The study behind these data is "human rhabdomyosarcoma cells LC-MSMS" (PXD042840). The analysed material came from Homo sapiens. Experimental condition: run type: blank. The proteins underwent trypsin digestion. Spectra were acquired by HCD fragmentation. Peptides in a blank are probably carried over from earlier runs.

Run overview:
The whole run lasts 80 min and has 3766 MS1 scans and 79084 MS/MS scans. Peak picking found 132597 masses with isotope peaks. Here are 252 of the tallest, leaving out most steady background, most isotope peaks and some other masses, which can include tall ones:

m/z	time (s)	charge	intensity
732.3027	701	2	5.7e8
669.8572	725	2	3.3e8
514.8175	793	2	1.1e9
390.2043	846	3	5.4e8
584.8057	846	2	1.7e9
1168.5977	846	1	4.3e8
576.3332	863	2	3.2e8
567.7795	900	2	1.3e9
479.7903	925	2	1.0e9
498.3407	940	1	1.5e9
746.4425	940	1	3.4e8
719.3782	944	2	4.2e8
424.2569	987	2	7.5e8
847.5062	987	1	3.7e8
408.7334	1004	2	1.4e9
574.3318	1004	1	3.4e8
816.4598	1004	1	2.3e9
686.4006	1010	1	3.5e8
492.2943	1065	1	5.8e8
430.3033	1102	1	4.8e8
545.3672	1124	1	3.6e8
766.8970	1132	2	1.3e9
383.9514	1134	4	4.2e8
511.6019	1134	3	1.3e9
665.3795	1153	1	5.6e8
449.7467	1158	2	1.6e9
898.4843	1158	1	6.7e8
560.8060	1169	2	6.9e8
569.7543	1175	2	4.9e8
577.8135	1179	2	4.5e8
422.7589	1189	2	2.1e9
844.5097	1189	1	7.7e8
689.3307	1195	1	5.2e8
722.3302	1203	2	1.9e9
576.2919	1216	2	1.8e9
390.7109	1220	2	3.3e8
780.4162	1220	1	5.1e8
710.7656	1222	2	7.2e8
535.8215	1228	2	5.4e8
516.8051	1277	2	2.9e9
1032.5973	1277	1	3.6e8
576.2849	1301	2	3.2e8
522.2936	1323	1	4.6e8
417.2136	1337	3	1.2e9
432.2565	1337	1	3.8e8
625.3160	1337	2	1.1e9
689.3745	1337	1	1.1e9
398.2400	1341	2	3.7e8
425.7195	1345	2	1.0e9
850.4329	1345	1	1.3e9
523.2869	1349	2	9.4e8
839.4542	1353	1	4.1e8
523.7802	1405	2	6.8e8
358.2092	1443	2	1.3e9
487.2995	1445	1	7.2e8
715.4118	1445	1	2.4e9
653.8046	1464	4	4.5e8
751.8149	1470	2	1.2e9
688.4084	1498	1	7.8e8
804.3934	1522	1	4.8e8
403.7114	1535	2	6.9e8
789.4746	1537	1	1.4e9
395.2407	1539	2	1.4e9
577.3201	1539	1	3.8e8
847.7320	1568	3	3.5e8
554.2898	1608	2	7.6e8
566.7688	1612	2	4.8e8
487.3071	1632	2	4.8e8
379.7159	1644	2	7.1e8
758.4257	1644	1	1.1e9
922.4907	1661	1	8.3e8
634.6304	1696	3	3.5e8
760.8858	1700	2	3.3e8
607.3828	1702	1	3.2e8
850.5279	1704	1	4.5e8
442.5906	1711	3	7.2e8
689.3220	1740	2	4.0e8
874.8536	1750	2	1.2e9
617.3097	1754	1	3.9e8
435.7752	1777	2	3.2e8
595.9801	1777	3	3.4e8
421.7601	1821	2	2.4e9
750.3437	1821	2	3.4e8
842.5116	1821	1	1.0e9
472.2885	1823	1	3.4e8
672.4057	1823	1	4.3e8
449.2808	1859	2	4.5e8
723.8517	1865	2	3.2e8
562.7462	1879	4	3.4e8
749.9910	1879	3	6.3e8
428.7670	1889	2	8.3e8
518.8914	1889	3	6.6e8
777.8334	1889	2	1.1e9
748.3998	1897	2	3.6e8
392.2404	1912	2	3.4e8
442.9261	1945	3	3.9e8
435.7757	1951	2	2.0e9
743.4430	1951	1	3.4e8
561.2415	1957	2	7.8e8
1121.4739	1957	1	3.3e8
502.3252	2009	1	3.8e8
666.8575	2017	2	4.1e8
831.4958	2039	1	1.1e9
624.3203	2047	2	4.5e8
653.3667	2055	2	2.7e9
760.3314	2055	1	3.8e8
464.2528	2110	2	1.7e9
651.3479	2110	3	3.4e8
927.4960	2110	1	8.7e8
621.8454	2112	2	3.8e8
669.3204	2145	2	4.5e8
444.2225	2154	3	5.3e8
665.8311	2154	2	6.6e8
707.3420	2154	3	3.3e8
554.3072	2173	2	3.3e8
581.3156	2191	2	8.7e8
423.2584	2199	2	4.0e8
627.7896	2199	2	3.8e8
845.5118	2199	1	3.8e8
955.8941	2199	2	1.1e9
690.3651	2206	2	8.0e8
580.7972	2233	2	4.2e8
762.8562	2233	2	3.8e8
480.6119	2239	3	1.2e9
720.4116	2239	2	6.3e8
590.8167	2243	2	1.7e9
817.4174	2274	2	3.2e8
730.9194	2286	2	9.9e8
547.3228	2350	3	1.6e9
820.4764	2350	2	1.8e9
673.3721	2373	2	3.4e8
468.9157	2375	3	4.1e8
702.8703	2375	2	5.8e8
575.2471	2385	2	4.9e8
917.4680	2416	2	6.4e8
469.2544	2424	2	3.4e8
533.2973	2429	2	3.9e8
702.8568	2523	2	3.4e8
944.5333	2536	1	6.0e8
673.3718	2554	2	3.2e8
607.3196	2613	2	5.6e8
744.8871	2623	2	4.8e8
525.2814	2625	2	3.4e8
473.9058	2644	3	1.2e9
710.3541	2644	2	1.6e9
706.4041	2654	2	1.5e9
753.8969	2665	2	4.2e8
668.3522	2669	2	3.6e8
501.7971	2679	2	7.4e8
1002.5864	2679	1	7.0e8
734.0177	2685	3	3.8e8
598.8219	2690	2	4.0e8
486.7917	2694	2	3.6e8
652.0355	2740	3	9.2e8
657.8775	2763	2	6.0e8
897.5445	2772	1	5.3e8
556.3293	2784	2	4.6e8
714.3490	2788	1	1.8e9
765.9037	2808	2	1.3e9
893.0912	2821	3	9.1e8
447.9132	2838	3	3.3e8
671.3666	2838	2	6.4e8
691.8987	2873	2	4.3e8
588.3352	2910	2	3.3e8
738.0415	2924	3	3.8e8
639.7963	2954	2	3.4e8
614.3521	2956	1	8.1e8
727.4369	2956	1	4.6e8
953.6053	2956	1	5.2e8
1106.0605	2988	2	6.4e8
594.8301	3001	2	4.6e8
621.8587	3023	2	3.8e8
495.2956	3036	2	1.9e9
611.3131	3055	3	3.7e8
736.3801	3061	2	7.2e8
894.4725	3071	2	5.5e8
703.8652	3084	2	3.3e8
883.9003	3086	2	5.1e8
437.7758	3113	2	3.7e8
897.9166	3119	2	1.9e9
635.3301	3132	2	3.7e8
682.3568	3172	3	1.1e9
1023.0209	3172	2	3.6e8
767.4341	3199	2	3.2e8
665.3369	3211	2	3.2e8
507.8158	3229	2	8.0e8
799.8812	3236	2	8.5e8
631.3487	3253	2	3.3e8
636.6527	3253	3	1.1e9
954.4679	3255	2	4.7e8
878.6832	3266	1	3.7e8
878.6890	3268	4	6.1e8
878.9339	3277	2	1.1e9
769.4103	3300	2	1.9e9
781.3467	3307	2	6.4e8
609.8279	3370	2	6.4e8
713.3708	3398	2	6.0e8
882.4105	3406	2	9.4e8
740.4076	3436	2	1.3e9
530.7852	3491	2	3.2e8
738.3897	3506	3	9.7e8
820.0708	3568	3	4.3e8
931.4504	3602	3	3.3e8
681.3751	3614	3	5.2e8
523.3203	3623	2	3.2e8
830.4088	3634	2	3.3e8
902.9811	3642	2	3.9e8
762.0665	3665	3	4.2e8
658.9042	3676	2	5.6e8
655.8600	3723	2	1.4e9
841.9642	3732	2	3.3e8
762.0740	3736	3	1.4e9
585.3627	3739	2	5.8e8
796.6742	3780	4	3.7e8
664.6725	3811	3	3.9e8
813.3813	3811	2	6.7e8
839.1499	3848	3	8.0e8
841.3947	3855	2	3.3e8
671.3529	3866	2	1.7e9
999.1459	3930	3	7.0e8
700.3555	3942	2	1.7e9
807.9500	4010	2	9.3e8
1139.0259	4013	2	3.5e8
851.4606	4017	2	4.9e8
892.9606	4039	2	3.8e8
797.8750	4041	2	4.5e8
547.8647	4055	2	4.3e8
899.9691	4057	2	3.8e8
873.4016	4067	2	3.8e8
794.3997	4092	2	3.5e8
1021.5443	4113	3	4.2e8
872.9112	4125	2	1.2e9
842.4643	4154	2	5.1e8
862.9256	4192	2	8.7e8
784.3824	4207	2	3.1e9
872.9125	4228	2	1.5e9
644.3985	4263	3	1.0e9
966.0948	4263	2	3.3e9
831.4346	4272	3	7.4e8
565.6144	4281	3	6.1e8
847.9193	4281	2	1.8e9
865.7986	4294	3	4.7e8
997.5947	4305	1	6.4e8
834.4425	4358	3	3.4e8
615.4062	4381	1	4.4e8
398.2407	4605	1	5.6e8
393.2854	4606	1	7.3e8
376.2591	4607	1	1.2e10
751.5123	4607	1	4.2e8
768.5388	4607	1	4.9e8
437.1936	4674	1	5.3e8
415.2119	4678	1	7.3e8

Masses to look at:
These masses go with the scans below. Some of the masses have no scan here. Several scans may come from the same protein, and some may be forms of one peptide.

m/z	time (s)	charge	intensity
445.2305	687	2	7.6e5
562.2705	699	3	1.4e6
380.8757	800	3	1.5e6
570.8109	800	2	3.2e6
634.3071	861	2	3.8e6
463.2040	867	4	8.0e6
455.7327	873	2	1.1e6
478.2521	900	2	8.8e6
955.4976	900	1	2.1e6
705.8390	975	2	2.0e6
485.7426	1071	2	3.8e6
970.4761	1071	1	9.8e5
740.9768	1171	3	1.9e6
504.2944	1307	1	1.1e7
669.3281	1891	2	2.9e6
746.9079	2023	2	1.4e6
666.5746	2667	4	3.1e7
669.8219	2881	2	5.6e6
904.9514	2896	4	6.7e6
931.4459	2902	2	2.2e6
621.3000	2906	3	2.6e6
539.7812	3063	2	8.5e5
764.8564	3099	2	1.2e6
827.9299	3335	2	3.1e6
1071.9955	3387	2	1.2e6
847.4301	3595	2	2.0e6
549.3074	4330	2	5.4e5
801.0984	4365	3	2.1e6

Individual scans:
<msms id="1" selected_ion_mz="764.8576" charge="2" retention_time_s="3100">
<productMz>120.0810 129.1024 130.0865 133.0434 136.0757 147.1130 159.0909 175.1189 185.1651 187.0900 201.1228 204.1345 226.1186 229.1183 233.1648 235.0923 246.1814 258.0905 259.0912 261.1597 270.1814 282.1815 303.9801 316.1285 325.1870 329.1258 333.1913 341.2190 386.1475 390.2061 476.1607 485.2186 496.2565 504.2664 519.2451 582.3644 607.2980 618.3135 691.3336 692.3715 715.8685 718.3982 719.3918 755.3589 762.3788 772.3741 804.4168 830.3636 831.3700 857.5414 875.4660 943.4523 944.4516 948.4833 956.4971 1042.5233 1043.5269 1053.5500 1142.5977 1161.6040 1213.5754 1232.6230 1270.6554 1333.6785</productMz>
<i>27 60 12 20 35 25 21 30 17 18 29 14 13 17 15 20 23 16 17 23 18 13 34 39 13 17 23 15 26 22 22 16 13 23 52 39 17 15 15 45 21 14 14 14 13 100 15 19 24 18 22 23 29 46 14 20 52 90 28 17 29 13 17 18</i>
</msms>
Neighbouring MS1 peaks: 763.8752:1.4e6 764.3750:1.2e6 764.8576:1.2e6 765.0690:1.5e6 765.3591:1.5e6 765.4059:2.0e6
Ion assignments: 772.3741 [y_6] | 1053.5500 [y_9] | 316.1285 [b_2] | 175.1189 [y_1] | 1213.5754 [y_10] | 476.1607 [b_3] | 159.0909 [imm W] | 133.0434 [imm C(cam)] | 329.1258 [int. C[Carbamidomethyl]PA] | 607.2980 [y_10++] | 956.4971 [y_8] | 282.1815 [int. PAL]
Best hit: WEC[Carbamidomethyl]PALPQGWER (90%)
From: Methyl-CpG-binding domain protein 3 (MBD3, O95983)
Likely interfering peptide: C[Carbamidomethyl]PQVVISFYEER/2 at m/z 763.88, with 258.0905 [b_2] | 386.1475 [b_3] | 485.2186 [b_4] | 830.3636 [y_6] | 943.4523 [y_7] | 1042.5233 [y_8]

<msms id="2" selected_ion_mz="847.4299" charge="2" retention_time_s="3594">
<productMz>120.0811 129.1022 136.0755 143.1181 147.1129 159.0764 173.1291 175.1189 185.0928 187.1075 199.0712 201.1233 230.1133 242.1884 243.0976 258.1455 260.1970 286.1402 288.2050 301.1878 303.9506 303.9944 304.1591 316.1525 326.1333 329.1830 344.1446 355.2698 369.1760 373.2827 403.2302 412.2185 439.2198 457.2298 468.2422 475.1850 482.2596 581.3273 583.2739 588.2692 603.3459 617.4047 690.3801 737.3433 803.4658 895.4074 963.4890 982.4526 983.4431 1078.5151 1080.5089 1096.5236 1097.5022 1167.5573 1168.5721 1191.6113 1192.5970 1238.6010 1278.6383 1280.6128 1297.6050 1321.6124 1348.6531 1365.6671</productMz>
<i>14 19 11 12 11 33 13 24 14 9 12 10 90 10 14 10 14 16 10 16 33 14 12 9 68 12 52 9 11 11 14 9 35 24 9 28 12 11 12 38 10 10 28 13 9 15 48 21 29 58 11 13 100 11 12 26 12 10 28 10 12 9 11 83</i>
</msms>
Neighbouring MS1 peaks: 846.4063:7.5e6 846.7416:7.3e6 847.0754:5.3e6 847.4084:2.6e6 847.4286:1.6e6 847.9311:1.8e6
Ion assignments: 230.1133 [b_3] | 1365.6671 [y_12] | 1078.5151 [y_9] | 963.4890 [y_8] | 159.0764 [b_2] | 1278.6383 [y_11] | 690.3801 [y_6] | 1191.6113 [y_10] | 175.1189 [y_1] | 301.1878 [a_4] | 403.2302 [y_3] | 304.1591 [y_2] | 329.1830 [b_4] | 482.2596 [y_8++] | 1348.6531 [y_12-NH3] | 258.1455 [int. AVS] | 603.3459 [y_5] | 803.4658 [y_7] | 316.1525 [int. SLD]
Best hit: SAAVSSLDC[Carbamidomethyl]LSSIVER (99%)
From: Myoblast determination protein 1 (MYOD1, P15172)

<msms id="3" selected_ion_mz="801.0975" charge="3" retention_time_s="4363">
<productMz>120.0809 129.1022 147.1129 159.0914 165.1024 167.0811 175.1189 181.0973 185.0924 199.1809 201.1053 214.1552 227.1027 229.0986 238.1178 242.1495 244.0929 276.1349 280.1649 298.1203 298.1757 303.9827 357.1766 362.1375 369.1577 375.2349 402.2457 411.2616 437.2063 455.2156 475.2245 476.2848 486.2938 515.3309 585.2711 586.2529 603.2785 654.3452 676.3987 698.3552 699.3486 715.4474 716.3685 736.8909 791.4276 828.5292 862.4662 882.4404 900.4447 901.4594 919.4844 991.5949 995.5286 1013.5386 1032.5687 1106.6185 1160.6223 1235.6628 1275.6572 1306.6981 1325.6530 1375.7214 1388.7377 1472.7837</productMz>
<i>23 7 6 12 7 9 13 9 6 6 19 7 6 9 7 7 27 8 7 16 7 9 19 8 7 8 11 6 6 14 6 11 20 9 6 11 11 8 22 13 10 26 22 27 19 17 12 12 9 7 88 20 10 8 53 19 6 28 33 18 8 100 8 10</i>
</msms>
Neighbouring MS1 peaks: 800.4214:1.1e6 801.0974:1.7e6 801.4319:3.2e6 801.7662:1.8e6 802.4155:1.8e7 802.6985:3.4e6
Ion assignments: 919.4844 [y_9] | 1032.5687 [y_10] | 1275.6572 [y_12] | 244.0929 [int. N[Deamidated]Q] | 716.3685 [b_6] | 676.3987 [y_6] | 791.4276 [y_7] | 357.1766 [int. LN[Deamidated]Q] | 455.2156 [b_4-NH3] | 175.1189 [y_1] | 698.3552 [b_6-H2O] | 882.4404 [b_8-H2O] | 862.4662 [y_8] | 586.2529 [b_5-NH3] | 603.2785 [b_5] | 476.2848 [y_4] | 995.5286 [b_9-H2O] | 699.3486 [b_6-NH3] | 167.0811 [int. PS-H2O] | 900.4447 [b_8] | 654.3452 [int. PSILN[Deamidated]Q] | 1388.7377 [y_13] | 362.1375 [int. TEM] | 375.2349 [y_3] | 1013.5386 [b_9] | 242.1495 [b_2] | 901.4594 [y_9-H2O] | 280.1649 [int. LPS-H2O] | 214.1552 [a_2] | 298.1757 [int. LPS] | 585.2711 [b_5-H2O] | 185.0924 [int. PS] | 1160.6223 [y_11] | 475.2245 [int. LTEM] | 411.2616 [int. LPSI]
Best hit: QLTEMLPSILN[Deamidated]QLGADSLTSLR (98%)
From: Transcription factor BTF3 (BTF3, P20290)

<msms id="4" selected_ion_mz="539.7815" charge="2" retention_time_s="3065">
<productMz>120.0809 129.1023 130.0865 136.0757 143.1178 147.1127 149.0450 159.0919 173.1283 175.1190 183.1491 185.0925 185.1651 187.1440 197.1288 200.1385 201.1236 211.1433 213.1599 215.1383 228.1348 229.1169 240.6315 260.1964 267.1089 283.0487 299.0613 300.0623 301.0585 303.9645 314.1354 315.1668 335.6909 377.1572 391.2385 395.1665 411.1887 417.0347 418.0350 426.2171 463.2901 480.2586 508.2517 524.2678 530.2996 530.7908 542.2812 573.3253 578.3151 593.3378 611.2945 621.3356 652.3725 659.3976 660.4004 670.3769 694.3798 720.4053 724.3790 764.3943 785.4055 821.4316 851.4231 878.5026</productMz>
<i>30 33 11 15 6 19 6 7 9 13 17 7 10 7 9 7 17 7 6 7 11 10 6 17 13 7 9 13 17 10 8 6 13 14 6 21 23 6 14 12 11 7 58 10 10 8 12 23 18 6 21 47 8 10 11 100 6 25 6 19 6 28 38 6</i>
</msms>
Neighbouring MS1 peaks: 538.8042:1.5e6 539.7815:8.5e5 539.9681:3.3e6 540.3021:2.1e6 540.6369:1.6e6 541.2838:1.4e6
Ion assignments: 851.4231 [y_7] | 129.1023 [y_1-H2O] | 764.3943 [y_6] | 147.1127 [y_1] | 578.3151 [y_5] | 426.2171 [y_7++] | 130.0865 [y_1-NH3] | 463.2901 [y_4] | 228.1348 [b_3] | 159.0919 [imm W] | 200.1385 [a_3] | 315.1668 [b_4]
Best hit: GGLSWDTSKK (99%)
From: Heterogeneous nuclear ribonucleoprotein D-like (HNRNPDL, O14979) (or a close relative)

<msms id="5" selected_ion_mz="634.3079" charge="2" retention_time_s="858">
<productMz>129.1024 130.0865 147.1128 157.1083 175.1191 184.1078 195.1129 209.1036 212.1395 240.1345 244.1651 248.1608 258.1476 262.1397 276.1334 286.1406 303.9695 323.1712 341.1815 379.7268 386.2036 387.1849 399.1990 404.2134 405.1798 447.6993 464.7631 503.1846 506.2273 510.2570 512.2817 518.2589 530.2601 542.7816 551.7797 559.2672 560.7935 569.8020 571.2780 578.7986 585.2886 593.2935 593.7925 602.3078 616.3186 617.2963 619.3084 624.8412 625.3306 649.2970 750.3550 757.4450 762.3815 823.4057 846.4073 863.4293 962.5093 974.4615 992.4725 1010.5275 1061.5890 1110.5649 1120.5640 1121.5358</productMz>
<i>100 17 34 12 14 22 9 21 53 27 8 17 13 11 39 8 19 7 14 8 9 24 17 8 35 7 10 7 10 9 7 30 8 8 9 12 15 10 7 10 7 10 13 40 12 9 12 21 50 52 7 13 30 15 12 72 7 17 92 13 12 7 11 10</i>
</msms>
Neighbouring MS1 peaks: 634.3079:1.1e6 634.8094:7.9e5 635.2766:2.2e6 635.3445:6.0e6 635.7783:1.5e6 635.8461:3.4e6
Ion assignments: 129.1024 [y_1-H2O] | 863.4293 [y_7] | 212.1395 [b_2-CH4SO] | 649.2970 [y_5] | 602.3078 [precursor-CH4SO++] | 405.1798 [b_3] | 147.1128 [y_1] | 518.2589 [y_4] | 762.3815 [y_6] | 387.1849 [y_3-NH3] | 130.0865 [y_1-NH3] | 560.7935 [y_9++] | 341.1815 [b_3-CH4SO] | 258.1476 [y_2-H2O] | 846.4073 [y_7-NH3] | 619.3084 [b_5] | 1120.5640 [y_9] | 506.2273 [b_4] | 386.2036 [y_3-H2O] | 551.7797 [y_9-H2O++] | 404.2134 [y_3] | 750.3550 [b_6]
Best hit: M[Oxidation]KETIMNQEK (99%)
From: Transcription factor BTF3 (BTF3, P20290)

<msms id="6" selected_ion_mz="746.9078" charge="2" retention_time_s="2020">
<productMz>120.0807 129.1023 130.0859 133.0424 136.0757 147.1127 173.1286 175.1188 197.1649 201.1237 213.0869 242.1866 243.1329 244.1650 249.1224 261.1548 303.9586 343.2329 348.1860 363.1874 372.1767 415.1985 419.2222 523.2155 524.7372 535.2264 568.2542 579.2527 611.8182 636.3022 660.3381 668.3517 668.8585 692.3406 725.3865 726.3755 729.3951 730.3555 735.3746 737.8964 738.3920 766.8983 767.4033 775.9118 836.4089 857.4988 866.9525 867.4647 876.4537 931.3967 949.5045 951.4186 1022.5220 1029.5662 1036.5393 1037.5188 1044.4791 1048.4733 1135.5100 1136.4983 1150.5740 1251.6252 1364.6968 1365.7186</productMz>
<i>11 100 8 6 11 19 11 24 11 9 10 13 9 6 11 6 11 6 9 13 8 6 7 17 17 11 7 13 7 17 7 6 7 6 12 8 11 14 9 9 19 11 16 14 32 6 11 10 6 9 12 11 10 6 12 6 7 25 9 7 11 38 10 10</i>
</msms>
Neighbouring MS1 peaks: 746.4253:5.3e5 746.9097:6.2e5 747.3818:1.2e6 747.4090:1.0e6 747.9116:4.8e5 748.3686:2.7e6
Ion assignments: 129.1023 [y_1-H2O] | 1251.6252 [y_11] | 836.4089 [y_7] | 738.3920 [precursor-NH3++] | 147.1127 [y_1] | 636.3022 [y_5] | 523.2155 [y_4] | 242.1866 [b_2] | 363.1874 [y_3] | 1036.5393 [y_9] | 949.5045 [y_8] | 1150.5740 [y_10] | 1364.6968 [y_12] | 737.8964 [precursor-H2O++] | 735.3746 [y_6] | 130.0859 [y_1-NH3] | 857.4988 [b_8] | 343.2329 [b_3] | 133.0424 [imm C(cam)]
Best hit: KITNSLTVLC[Carbamidomethyl]SEK (99%)
From: Eukaryotic translation initiation factor 3 subunit J (EIF3J, O75822)

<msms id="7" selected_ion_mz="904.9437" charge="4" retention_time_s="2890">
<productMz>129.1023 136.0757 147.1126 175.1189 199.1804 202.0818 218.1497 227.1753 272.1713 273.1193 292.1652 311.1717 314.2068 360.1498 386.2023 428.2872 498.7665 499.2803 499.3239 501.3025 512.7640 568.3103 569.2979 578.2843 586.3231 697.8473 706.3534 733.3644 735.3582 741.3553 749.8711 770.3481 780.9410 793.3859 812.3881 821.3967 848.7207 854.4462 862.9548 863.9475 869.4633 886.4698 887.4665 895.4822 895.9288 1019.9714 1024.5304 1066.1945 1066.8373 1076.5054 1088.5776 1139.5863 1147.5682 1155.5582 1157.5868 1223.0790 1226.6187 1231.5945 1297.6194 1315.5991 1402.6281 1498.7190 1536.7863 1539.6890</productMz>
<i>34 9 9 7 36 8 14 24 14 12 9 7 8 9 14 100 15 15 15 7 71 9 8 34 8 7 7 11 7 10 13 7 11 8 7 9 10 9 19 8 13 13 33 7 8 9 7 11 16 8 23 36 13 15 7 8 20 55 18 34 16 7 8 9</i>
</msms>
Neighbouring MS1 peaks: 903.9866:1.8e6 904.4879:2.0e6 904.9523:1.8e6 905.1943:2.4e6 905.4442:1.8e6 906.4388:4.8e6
Ion assignments: 512.7640 [b_9++] | 1231.5945 [y_25++] | 578.2843 [b_10++] | 1315.5991 [y_12] | 887.4665 [b_8] | 1402.6281 [y_13] | 1155.5582 [b_10] | 869.4633 [b_8-H2O] | 1066.1945 [y_32+++] | 733.3644 [b_14++] | 741.3553 [y_6] | 1019.9714 [y_20++] | 136.0757 [imm Y] | 1539.6890 [y_14] | 821.3967 [y_25+++] | 1076.5054 [y_21++] | 1223.0790 [y_25-NH3++] | 770.3481 [y_14++] | 1024.5304 [b_9] | 697.8473 [b_13++] | 812.3881 [y_7] | 175.1189 [y_1] | 311.1717 [int. PAAA]
Best hit: [Acetyl]-SYKPNLAAHMPAAALNAAGSVHSPSTSMATSSQYR (90%)
From: Cyclin-dependent kinase 2-associated protein 1 (CDK2AP1, O14519)

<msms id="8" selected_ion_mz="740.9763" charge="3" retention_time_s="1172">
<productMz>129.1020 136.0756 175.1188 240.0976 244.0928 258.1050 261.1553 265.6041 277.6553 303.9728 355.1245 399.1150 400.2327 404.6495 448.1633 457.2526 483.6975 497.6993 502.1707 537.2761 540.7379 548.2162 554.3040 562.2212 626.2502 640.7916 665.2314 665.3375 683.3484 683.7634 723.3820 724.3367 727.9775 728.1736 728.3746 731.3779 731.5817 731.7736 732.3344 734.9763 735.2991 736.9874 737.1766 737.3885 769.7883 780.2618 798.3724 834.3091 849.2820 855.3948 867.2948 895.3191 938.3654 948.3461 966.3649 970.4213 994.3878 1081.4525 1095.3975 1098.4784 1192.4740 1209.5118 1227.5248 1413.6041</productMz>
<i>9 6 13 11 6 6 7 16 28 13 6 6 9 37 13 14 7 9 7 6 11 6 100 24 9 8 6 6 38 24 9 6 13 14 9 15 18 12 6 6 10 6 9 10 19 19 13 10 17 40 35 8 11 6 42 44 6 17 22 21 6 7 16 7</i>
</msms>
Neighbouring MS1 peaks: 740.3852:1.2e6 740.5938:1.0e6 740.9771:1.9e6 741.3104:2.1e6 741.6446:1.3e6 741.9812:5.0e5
Ion assignments: 554.3040 [y_5] | 970.4213 [y_9] | 855.3948 [y_8] | 683.3484 [y_6] | 404.6495 [b_6++] | 277.6553 [y_5++] | 683.7634 [b_11++] | 562.2212 [b_9++] | 1098.4784 [y_10] | 769.7883 [b_13++] | 1081.4525 [y_10-NH3] | 1227.5248 [y_11] | 265.6041 [b_4-H2O++] | 457.2526 [y_4] | 175.1188 [y_1] | 448.1633 [b_7++] | 798.3724 [y_7] | 540.7379 [y_10-H2O++] | 735.2991 [precursor-NH3+++] | 834.3091 [b_14++] | 626.2502 [b_10++] | 497.6993 [b_8++] | 400.2327 [y_3] | 895.3191 [b_7] | 1209.5118 [y_11-H2O] | 994.3878 [b_8] | 665.3375 [y_6-H2O] | 537.2761 [y_5-NH3] | 548.2162 [b_4] | 734.9763 [precursor-H2O+++] | 244.0928 [int. QD] | 136.0756 [imm Y]
Best hit: M[Oxidation]REDYD[Dehydrated]SVEQDGDEPGPQR (45%); else M[Oxidation]RE[Dehydrated]DYDSVEQDGDEPGPQR (20%); else M[Oxidation]RED[Dehydrated]YDSVEQDGDEPGPQR (15%); else M[Oxidation]REDYDS[Dehydrated]VEQDGDEPGPQR (5%)
From: RNA-binding protein 8A (RBM8A, Q9Y5S9)

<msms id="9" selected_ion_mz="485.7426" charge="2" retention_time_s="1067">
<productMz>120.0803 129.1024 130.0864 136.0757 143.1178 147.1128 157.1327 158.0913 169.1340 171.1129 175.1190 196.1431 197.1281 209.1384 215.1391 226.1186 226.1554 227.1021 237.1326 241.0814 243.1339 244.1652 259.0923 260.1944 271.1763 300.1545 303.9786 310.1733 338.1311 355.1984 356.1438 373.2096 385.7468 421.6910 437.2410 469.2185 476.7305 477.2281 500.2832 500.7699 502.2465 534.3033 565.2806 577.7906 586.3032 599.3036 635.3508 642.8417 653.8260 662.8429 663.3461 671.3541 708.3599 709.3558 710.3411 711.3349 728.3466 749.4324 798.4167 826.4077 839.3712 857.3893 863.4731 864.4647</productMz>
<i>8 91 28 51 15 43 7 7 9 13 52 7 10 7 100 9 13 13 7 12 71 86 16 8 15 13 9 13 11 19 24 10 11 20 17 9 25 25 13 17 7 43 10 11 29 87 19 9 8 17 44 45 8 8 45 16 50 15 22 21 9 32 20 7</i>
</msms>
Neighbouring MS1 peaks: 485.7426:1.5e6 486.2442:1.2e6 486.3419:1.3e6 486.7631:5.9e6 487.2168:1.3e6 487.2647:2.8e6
Ion assignments: 215.1391 [a_2] | 129.1024 [y_1-H2O] | 599.3036 [y_5] | 244.1652 [y_2] | 243.1339 [b_2] | 728.3466 [y_6] | 710.3411 [y_6-H2O] | 147.1128 [y_1] | 857.3893 [y_7] | 130.0864 [y_1-NH3] | 477.2281 [precursor-NH3++] | 476.7305 [precursor-H2O++] | 356.1438 [int. EEP] | 355.1984 [y_3-H2O] | 259.0923 [int. EE] | 226.1554 [y_2-H2O] | 300.1545 [y_5++] | 227.1021 [int. EP] | 241.0814 [int. EE-H2O] | 373.2096 [y_3] | 839.3712 [y_7-H2O] | 502.2465 [y_4]
Best hit: LEEPEEPK (99%)
From: Eukaryotic translation initiation factor 3 subunit J (EIF3J, O75822)

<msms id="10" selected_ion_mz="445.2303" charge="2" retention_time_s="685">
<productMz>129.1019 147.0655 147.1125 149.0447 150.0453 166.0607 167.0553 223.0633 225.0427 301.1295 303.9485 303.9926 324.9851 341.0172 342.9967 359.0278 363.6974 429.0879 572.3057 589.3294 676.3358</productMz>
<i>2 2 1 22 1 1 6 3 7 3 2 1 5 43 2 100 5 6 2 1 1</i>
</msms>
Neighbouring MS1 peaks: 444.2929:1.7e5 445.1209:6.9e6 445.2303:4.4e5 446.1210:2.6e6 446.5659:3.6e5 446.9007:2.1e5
Ion assignments: 363.6974 [y_7++] | 301.1295 [b_2] | 572.3057 [y_6-NH3] | 129.1019 [y_1-H2O] | 589.3294 [y_6] | 147.1125 [y_1]
Best hit: YHQIGSGK (90%)
From: Heterogeneous nuclear ribonucleoprotein D-like (HNRNPDL, O14979)

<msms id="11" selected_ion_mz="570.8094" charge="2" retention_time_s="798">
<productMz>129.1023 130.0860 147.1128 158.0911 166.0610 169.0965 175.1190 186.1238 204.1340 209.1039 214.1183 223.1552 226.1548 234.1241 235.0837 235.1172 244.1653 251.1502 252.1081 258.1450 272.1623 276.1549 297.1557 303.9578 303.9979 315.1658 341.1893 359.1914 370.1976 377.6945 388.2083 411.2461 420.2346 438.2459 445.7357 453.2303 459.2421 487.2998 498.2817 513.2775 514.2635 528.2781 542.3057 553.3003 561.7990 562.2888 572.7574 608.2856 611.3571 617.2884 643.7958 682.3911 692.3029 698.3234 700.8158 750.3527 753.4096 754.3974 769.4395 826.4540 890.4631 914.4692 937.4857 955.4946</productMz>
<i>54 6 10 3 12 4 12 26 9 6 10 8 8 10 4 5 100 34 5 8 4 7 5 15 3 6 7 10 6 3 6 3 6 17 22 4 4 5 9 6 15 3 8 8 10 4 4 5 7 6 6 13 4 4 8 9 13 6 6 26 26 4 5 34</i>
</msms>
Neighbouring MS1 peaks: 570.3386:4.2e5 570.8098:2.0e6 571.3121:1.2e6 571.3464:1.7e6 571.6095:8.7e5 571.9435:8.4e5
Ion assignments: 955.4946 [y_9] | 826.4540 [y_8] | 186.1238 [b_2] | 682.3911 [y_6] | 175.1190 [y_1] | 359.1914 [int. SALS] | 561.7990 [precursor-H2O++] | 498.2817 [y_4] | 542.3057 [y_10++] | 611.3571 [y_5] | 315.1658 [b_3] | 769.4395 [y_7] | 297.1557 [b_3-H2O] | 937.4857 [y_9-H2O] | 272.1623 [int. SAL] | 169.0965 [b_2-NH3] | 562.2888 [precursor-NH3++] | 411.2461 [y_3] | 158.0911 [y_1-NH3]
Best hit: GKEGSALSHVR (99%)
From: Protein LSM12 (LSM12, Q3MHD2)

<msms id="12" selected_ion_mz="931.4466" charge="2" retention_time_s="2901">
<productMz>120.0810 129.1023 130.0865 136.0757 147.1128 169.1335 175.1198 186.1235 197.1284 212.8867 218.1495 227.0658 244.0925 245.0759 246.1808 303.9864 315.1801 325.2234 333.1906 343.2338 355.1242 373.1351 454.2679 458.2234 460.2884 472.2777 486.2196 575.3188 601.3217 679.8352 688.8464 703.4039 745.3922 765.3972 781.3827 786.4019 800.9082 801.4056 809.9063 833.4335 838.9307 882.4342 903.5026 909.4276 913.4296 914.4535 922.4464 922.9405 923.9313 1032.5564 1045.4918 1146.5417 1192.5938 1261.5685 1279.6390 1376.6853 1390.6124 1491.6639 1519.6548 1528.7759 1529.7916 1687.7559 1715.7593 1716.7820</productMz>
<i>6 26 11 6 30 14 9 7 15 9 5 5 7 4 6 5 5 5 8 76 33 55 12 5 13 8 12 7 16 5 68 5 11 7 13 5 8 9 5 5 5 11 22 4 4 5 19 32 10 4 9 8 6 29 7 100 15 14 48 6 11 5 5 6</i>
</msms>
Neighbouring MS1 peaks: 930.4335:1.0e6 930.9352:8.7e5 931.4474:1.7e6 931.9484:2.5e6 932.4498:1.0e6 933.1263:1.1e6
Ion assignments: 343.2338 [y_3] | 1519.6548 [b_12] | 922.9405 [precursor-NH3++] | 147.1128 [y_1] | 1261.5685 [b_10] | 129.1023 [y_1-H2O] | 922.4464 [precursor-H2O++] | 601.3217 [y_5] | 1390.6124 [b_11] | 1491.6639 [a_12] | 781.3827 [b_6] | 454.2679 [y_4-H2O] | 130.0865 [y_1-NH3] | 882.4342 [b_7] | 1045.4918 [b_8] | 472.2777 [y_4] | 1146.5417 [b_9] | 246.1808 [y_2] | 136.0757 [imm Y] | 120.0810 [imm F] | 1715.7593 [b_14] | 1687.7559 [y_14-H2O] | 325.2234 [y_3-H2O]
Best hit: RGFC[Carbamidomethyl]FITYTDEEPVK (99%)
From: Heterogeneous nuclear ribonucleoprotein D-like (HNRNPDL, O14979)

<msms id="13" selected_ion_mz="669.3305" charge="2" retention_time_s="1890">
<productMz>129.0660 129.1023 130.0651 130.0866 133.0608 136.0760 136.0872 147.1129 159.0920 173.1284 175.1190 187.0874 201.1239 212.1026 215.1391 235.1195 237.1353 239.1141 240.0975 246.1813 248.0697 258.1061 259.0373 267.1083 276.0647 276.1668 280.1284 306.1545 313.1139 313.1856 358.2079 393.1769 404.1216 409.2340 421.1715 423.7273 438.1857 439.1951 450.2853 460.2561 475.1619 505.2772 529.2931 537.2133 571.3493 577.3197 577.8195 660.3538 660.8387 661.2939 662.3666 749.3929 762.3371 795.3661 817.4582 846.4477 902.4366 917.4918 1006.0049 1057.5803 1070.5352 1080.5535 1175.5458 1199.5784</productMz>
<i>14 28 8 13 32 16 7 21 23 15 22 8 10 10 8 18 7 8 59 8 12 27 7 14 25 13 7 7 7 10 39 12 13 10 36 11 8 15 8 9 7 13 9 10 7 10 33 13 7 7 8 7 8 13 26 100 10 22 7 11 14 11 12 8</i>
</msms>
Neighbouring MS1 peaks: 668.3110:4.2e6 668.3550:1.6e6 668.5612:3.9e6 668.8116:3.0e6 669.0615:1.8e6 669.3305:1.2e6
Ion assignments: 846.4477 [y_7] | 240.0975 [b_2-H2O] | 421.1715 [b_3] | 258.1061 [b_2] | 917.4918 [y_8] | 175.1190 [y_1] | 136.0760 [imm Y] | 393.1769 [a_3] | 423.7273 [y_7++] | 1080.5535 [y_9] | 450.2853 [y_3] | 662.3666 [y_5] | 749.3929 [y_6]
Best hit: [Acetyl]-SQYAPSPDFKR (99%)
From: Transmembrane protein 233 (TMEM233, B4DJY2)

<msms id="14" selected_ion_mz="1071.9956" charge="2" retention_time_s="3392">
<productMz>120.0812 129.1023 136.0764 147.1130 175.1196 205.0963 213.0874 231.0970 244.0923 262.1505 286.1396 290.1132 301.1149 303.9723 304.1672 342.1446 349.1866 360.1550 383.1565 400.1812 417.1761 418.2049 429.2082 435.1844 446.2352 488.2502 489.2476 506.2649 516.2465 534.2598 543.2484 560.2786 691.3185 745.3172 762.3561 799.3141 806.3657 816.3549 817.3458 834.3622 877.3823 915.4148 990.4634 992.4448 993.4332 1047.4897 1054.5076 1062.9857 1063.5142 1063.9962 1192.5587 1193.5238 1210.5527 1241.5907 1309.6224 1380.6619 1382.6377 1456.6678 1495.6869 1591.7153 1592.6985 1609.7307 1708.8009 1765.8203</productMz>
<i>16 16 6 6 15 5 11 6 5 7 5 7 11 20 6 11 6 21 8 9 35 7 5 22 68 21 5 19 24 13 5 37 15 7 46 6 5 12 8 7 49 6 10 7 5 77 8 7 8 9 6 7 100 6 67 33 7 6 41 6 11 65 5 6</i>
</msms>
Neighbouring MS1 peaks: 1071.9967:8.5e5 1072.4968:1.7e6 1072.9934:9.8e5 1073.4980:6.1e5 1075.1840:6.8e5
Ion assignments: 1210.5527 [y_11] | 1047.4897 [y_10] | 446.2352 [y_4] | 1309.6224 [y_12] | 1609.7307 [y_15] | 877.3823 [y_8] | 762.3561 [y_7] | 1495.6869 [y_14] | 560.2786 [y_5] | 417.1761 [b_4-H2O] | 1380.6619 [y_13] | 516.2465 [b_5-H2O] | 435.1844 [b_4] | 360.1550 [b_3-H2O] | 506.2649 [a_5] | 120.0812 [imm F] | 175.1196 [y_1] | 691.3185 [y_6] | 534.2598 [b_5] | 816.3549 [b_8-H2O] | 301.1149 [int. NN[Deamidated]A] | 213.0874 [b_2-H2O] | 1592.6985 [y_15-NH3] | 990.4634 [y_9] | 400.1812 [int. VNN[Deamidated]A] | 817.3458 [b_8-NH3] | 1062.9857 [precursor-H2O++] | 262.1505 [y_2] | 1193.5238 [y_11-NH3] | 834.3622 [b_8] | 745.3172 [b_7-H2O] | 136.0764 [imm Y] | 349.1866 [y_3] | 915.4148 [b_9-H2O] | 1591.7153 [y_15-H2O] | 231.0970 [b_2] | 1765.8203 [y_17] | 304.1672 [int. FGV] | 286.1396 [int. N[Deamidated]AV] | 429.2082 [y_4-NH3] | 806.3657 [a_8] | 205.0963 [int. FG] | 543.2484 [y_5-NH3] | 1708.8009 [y_16]
Best hit: ETFGVNN[Deamidated]AVYGIDAMNPSSR (95%)
From: Eukaryotic translation initiation factor 3 subunit J (EIF3J, O75822)

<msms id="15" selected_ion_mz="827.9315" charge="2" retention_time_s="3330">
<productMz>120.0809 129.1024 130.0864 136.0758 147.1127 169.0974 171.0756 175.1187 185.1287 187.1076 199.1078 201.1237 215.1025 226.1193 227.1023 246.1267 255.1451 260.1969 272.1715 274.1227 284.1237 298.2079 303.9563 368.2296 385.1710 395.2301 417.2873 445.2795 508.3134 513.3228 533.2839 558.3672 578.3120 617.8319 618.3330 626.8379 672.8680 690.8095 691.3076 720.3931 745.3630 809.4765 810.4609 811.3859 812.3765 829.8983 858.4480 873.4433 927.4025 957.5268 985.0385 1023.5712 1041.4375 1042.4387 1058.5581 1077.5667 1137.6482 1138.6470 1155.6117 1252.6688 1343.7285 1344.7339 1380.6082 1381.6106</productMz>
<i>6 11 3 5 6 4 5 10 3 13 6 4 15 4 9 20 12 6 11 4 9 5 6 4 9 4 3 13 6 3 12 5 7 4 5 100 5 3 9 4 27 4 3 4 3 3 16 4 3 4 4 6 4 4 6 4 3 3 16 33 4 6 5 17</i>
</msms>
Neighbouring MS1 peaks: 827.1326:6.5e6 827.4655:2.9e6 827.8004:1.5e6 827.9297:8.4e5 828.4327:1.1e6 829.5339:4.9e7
Ion assignments: 626.8379 [y_11++] | 1252.6688 [y_11] | 745.3630 [y_6] | 1155.6117 [y_10] | 858.4480 [y_7] | 215.1025 [b_2] | 187.1076 [a_2] | 533.2839 [y_4] | 255.1451 [y_2-NH3] | 272.1715 [y_2] | 175.1187 [y_1] | 385.1710 [b_4-H2O] | 284.1237 [b_3-H2O] | 578.3120 [y_10++] | 508.3134 [int. PPTVL] | 199.1078 [int. TP] | 1058.5581 [y_9] | 120.0809 [imm F] | 618.3330 [y_11-H2O++ M+1] | 395.2301 [int. PPTV] | 617.8319 [y_11-H2O++] | 201.1237 [int. TV]
Best hit: DVSTPPTVLPDNFPR (99%)
From: Insulin-like growth factor 2 (IGF2, P01344)

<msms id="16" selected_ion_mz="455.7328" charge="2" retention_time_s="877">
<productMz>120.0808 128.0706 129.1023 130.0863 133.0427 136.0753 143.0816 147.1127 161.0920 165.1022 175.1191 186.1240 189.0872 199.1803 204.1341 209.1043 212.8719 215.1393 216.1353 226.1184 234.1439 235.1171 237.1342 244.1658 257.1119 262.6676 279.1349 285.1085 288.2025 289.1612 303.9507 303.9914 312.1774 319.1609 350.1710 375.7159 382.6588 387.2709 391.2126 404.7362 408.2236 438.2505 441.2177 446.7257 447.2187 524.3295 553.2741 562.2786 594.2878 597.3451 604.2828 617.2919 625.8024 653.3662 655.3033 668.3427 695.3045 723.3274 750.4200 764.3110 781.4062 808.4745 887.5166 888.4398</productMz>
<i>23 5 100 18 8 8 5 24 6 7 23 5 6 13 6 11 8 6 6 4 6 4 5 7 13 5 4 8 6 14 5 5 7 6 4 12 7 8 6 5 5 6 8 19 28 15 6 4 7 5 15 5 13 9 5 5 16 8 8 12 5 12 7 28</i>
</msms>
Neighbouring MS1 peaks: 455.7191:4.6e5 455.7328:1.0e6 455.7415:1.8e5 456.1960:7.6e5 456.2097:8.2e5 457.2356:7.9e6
Ion assignments: 447.2187 [precursor-NH3++] | 175.1191 [y_1] | 446.7257 [precursor-H2O++] | 524.3295 [y_4] | 375.7159 [y_6++] | 653.3662 [y_5] | 133.0427 [a_1] | 387.2709 [y_3] | 750.4200 [y_6] | 288.2025 [y_2] | 262.6676 [y_4++]
Best hit: C[Carbamidomethyl]PEHVLR (99%)
From: Surfeit locus protein 2 (SURF2, Q15527)

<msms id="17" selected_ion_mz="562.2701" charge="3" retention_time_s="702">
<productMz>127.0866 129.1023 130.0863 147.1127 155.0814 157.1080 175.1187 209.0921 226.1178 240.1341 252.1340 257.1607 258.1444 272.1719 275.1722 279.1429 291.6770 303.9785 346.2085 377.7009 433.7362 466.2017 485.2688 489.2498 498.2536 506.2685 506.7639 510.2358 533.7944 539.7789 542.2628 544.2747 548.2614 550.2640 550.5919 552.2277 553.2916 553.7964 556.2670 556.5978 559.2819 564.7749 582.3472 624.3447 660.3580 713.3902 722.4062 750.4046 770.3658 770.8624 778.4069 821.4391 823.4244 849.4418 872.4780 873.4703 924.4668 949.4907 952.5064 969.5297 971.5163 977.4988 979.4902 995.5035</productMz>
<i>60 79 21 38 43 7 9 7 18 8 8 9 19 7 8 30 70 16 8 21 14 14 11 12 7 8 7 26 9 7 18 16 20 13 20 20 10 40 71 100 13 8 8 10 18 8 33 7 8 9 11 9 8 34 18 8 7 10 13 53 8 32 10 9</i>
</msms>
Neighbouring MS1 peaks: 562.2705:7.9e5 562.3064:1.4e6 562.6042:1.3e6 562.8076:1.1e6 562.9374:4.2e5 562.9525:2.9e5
Ion assignments: 556.5978 [precursor-NH3+++] | 556.2670 [precursor-H2O+++] | 291.6770 [y_5++] | 279.1429 [b_4++] | 510.2358 [y_13+++] | 377.7009 [y_7++] | 552.2277 [b_9++] | 466.2017 [b_7++] | 175.1187 [y_1] | 582.3472 [y_5] | 272.1719 [y_2] | 157.1080 [b_2++]
Best hit: RREDQMDGDGPRPR (90%)
From: Surfeit locus protein 2 (SURF2, Q15527)

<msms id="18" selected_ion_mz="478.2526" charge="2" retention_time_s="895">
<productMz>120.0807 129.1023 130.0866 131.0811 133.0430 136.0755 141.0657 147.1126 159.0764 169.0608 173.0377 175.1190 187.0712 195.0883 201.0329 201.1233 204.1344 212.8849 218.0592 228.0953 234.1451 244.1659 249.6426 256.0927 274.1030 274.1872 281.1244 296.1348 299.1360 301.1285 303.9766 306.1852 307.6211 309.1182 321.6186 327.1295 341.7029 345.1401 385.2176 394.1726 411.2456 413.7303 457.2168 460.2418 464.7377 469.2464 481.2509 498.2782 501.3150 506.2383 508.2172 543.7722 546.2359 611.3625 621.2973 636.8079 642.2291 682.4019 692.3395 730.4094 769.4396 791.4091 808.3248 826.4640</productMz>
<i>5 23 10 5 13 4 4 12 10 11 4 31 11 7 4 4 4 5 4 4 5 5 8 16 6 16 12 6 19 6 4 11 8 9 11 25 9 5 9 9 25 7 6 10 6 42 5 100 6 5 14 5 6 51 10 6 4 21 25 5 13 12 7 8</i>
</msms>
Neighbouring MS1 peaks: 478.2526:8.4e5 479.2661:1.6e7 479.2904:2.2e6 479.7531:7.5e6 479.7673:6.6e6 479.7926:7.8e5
Against scan 11, the neutral mass is about 185.11 Da lighter. Recurring here: scan 11's y_1, y_3, y_4, y_5 and y_6.
Ion assignments: 498.2782 [y_4] | 611.3625 [y_5] | 469.2464 [precursor-H2O++] | 175.1190 [y_1] | 411.2456 [y_3] | 327.1295 [b_4-H2O] | 682.4019 [y_6] | 256.0927 [b_3-H2O] | 274.1872 [y_2] | 306.1852 [y_5++] | 187.0712 [b_2] | 169.0608 [b_2-H2O] | 159.0764 [a_2] | 385.2176 [y_7++] | 341.7029 [y_6++] | 249.6426 [y_4++] | 413.7303 [y_8++] | 274.1030 [b_3] | 481.2509 [y_4-NH3] | 345.1401 [b_4] | 201.1233 [int. LS]
Best hit: EGSALSHVR (99%)
From: Protein LSM12 (LSM12, Q3MHD2)

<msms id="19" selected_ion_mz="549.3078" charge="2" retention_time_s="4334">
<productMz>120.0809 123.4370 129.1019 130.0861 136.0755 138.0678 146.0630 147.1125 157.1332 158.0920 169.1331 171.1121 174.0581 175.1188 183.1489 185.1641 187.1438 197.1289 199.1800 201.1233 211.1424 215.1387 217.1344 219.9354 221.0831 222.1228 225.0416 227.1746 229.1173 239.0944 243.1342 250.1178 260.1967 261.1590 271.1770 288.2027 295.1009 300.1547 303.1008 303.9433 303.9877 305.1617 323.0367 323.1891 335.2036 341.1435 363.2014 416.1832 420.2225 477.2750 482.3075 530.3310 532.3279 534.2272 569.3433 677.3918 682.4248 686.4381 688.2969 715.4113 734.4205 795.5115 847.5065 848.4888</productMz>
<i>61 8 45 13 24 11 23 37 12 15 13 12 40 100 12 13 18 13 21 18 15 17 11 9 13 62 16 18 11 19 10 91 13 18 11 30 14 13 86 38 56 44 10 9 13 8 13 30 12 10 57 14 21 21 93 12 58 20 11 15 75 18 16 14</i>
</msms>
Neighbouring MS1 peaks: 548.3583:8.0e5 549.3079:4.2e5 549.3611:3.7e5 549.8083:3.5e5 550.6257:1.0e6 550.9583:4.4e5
Ion assignments: 175.1188 [y_1] | 569.3433 [y_5] | 303.1008 [b_2] | 682.4248 [y_6] | 482.3075 [y_4] | 174.0581 [b_1] | 288.2027 [y_2] | 416.1832 [b_3] | 146.0630 [a_1] | 795.5115 [y_7] | 158.0920 [y_1-NH3] | 271.1770 [y_2-NH3]
Best hit: [Acetyl]-MELLSPPLR (99%)
From: Myoblast determination protein 1 (MYOD1, P15172)

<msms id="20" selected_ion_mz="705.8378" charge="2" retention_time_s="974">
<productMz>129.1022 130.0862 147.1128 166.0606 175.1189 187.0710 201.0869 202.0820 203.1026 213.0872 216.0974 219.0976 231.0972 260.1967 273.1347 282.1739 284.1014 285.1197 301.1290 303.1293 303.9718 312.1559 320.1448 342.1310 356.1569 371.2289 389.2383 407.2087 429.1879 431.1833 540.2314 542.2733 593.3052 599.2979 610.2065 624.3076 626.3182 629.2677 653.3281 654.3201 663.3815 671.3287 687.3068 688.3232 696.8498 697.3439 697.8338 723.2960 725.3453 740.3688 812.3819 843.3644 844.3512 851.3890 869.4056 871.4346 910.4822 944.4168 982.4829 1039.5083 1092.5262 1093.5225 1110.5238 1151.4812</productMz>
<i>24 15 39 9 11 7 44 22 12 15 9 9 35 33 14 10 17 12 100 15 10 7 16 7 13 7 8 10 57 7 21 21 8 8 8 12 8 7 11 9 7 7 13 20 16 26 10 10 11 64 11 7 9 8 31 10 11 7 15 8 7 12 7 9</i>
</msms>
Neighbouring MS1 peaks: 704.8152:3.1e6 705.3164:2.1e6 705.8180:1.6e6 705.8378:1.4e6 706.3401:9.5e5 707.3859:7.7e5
Compared with scan 10, the neutral mass is about 521.22 Da heavier. The peaks in common include that scan's b_2 and y_1. Moved by the same mass, divided by the ion's charge: scan 10's y_7++ to 624.3076 (y_11++ here).
Ion assignments: 301.1290 [b_2] | 429.1879 [b_3] | 147.1128 [y_1] | 260.1967 [y_2] | 869.4056 [y_8] | 129.1022 [y_1-H2O] | 202.0820 [int. GSG] | 542.2733 [b_4] | 540.2314 [y_4] | 982.4829 [y_9] | 130.0862 [y_1-NH3] | 273.1347 [a_2] | 1093.5225 [y_10-NH3] | 624.3076 [y_11++] | 725.3453 [y_6] | 812.3819 [y_7] | 871.4346 [b_8] | 1151.4812 [b_10] | 599.2979 [b_5] | 851.3890 [y_8-H2O] | 389.2383 [y_3] | 371.2289 [y_3-H2O] | 1092.5262 [y_10-H2O]
Best hit: YHQIGSGKC[Trioxidation]EIK (90%)
From: Heterogeneous nuclear ribonucleoprotein D-like (HNRNPDL, O14979)

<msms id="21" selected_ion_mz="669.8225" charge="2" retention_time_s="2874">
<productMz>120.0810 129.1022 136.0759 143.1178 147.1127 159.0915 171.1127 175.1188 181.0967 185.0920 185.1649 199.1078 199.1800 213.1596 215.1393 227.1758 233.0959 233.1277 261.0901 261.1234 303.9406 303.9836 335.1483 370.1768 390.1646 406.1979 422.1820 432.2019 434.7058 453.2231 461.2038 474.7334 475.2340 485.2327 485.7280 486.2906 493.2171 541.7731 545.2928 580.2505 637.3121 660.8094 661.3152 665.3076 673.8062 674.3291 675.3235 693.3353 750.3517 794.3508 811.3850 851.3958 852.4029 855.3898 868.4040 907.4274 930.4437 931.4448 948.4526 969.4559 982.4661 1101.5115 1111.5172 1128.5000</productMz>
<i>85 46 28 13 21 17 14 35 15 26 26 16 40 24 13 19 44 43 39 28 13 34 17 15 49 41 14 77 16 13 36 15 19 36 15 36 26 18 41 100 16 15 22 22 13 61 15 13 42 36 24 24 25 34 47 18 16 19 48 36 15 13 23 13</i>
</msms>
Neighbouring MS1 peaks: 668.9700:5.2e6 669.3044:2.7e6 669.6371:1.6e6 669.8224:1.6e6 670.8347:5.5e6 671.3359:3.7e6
Ion assignments: 432.2019 [y_3] | 674.3291 [y_5] | 868.4040 [y_7] | 545.2928 [y_4] | 406.1979 [y_6++] | 794.3508 [b_7] | 969.4559 [y_8] | 485.2327 [y_8++] | 175.1188 [y_1] | 811.3850 [y_6] | 665.3076 [b_6] | 661.3152 [precursor-H2O++ M+1] | 907.4274 [b_8] | 541.7731 [y_9++] | 335.1483 [y_2] | 637.3121 [a_6] | 434.7058 [y_7++] | 660.8094 [precursor-H2O++] | 370.1768 [b_3] | 453.2231 [b_4-H2O]
Best hit: C[Pyro-carbamidomethyl]ILTGHELPC[Carbamidomethyl]R (75%)
From: Surfeit locus protein 2 (SURF2, Q15527), if the peptide is right

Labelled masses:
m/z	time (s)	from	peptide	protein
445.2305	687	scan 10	YHQIGSGK	HNRNPDL
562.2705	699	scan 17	RREDQMDGDGPRPR	SURF2
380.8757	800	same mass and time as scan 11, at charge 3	GKEGSALSHVR	LSM12
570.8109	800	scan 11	GKEGSALSHVR	LSM12
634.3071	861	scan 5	M[Oxidation]KETIMNQEK	BTF3
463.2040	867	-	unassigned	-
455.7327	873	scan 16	C[Carbamidomethyl]PEHVLR	SURF2
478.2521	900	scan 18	EGSALSHVR	LSM12
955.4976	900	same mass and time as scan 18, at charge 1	EGSALSHVR	LSM12
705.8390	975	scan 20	YHQIGSGKC[Trioxidation]EIK	HNRNPDL
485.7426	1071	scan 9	LEEPEEPK	EIF3J
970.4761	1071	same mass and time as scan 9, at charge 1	LEEPEEPK	EIF3J
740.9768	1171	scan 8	M[Oxidation]REDYD[Dehydrated]SVEQDGDEPGPQR (site uncertain)	RBM8A
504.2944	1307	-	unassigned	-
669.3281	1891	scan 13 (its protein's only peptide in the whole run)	[Acetyl]-SQYAPSPDFKR	TMEM233 (rests on one peptide)
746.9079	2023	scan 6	KITNSLTVLC[Carbamidomethyl]SEK	EIF3J
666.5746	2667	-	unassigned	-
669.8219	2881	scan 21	C[Pyro-carbamidomethyl]ILTGHELPC[Carbamidomethyl]R (uncertain)	SURF2, if the peptide is right
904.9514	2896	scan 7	[Acetyl]-SYKPNLAAHMPAAALNAAGSVHSPSTSMATSSQYR	CDK2AP1
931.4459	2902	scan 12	RGFC[Carbamidomethyl]FITYTDEEPVK	HNRNPDL
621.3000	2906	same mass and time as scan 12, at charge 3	RGFC[Carbamidomethyl]FITYTDEEPVK	HNRNPDL
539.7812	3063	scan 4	GGLSWDTSKK	HNRNPDL (or a close relative)
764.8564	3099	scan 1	WEC[Carbamidomethyl]PALPQGWER	MBD3
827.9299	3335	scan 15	DVSTPPTVLPDNFPR	IGF2
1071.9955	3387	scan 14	ETFGVNN[Deamidated]AVYGIDAMNPSSR	EIF3J
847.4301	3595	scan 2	SAAVSSLDC[Carbamidomethyl]LSSIVER	MYOD1
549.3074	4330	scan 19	[Acetyl]-MELLSPPLR	MYOD1
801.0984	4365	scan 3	QLTEMLPSILN[Deamidated]QLGADSLTSLR	BTF3

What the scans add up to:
- Scans 2 and 19: 2 peptides of Myoblast determination protein 1 (MYOD1, P15172). These scans cover residues 1-9 and 243-258 of its 320 residues.
- Scans 3 and 5: 2 peptides of Transcription factor BTF3 (BTF3, P20290). These scans cover residues 45-54 and 142-163 of its 206 residues.
- Scans 4, 10, 12 and 20: 4 peptides of Heterogeneous nuclear ribonucleoprotein D-like (HNRNPDL, O14979). These scans cover residues 153-162, 274-288 and 295-306 of its 420 residues. 1 of the peptides could also come from a close relative.
- Scans 6, 9 and 14: 3 peptides of Eukaryotic translation initiation factor 3 subunit J (EIF3J, O75822). These scans cover residues 99-106, 134-153 and 198-210 of its 258 residues.
- Scans 11 and 18: 2 peptides of Protein LSM12 (LSM12, Q3MHD2). These scans cover residues 153-163 of its 195 residues.
- Scans 16 and 17: 2 peptides of Surfeit locus protein 2 (SURF2, Q15527). These scans cover residues 93-99 and 134-147 of its 256 residues. Scan 21 may belong here too.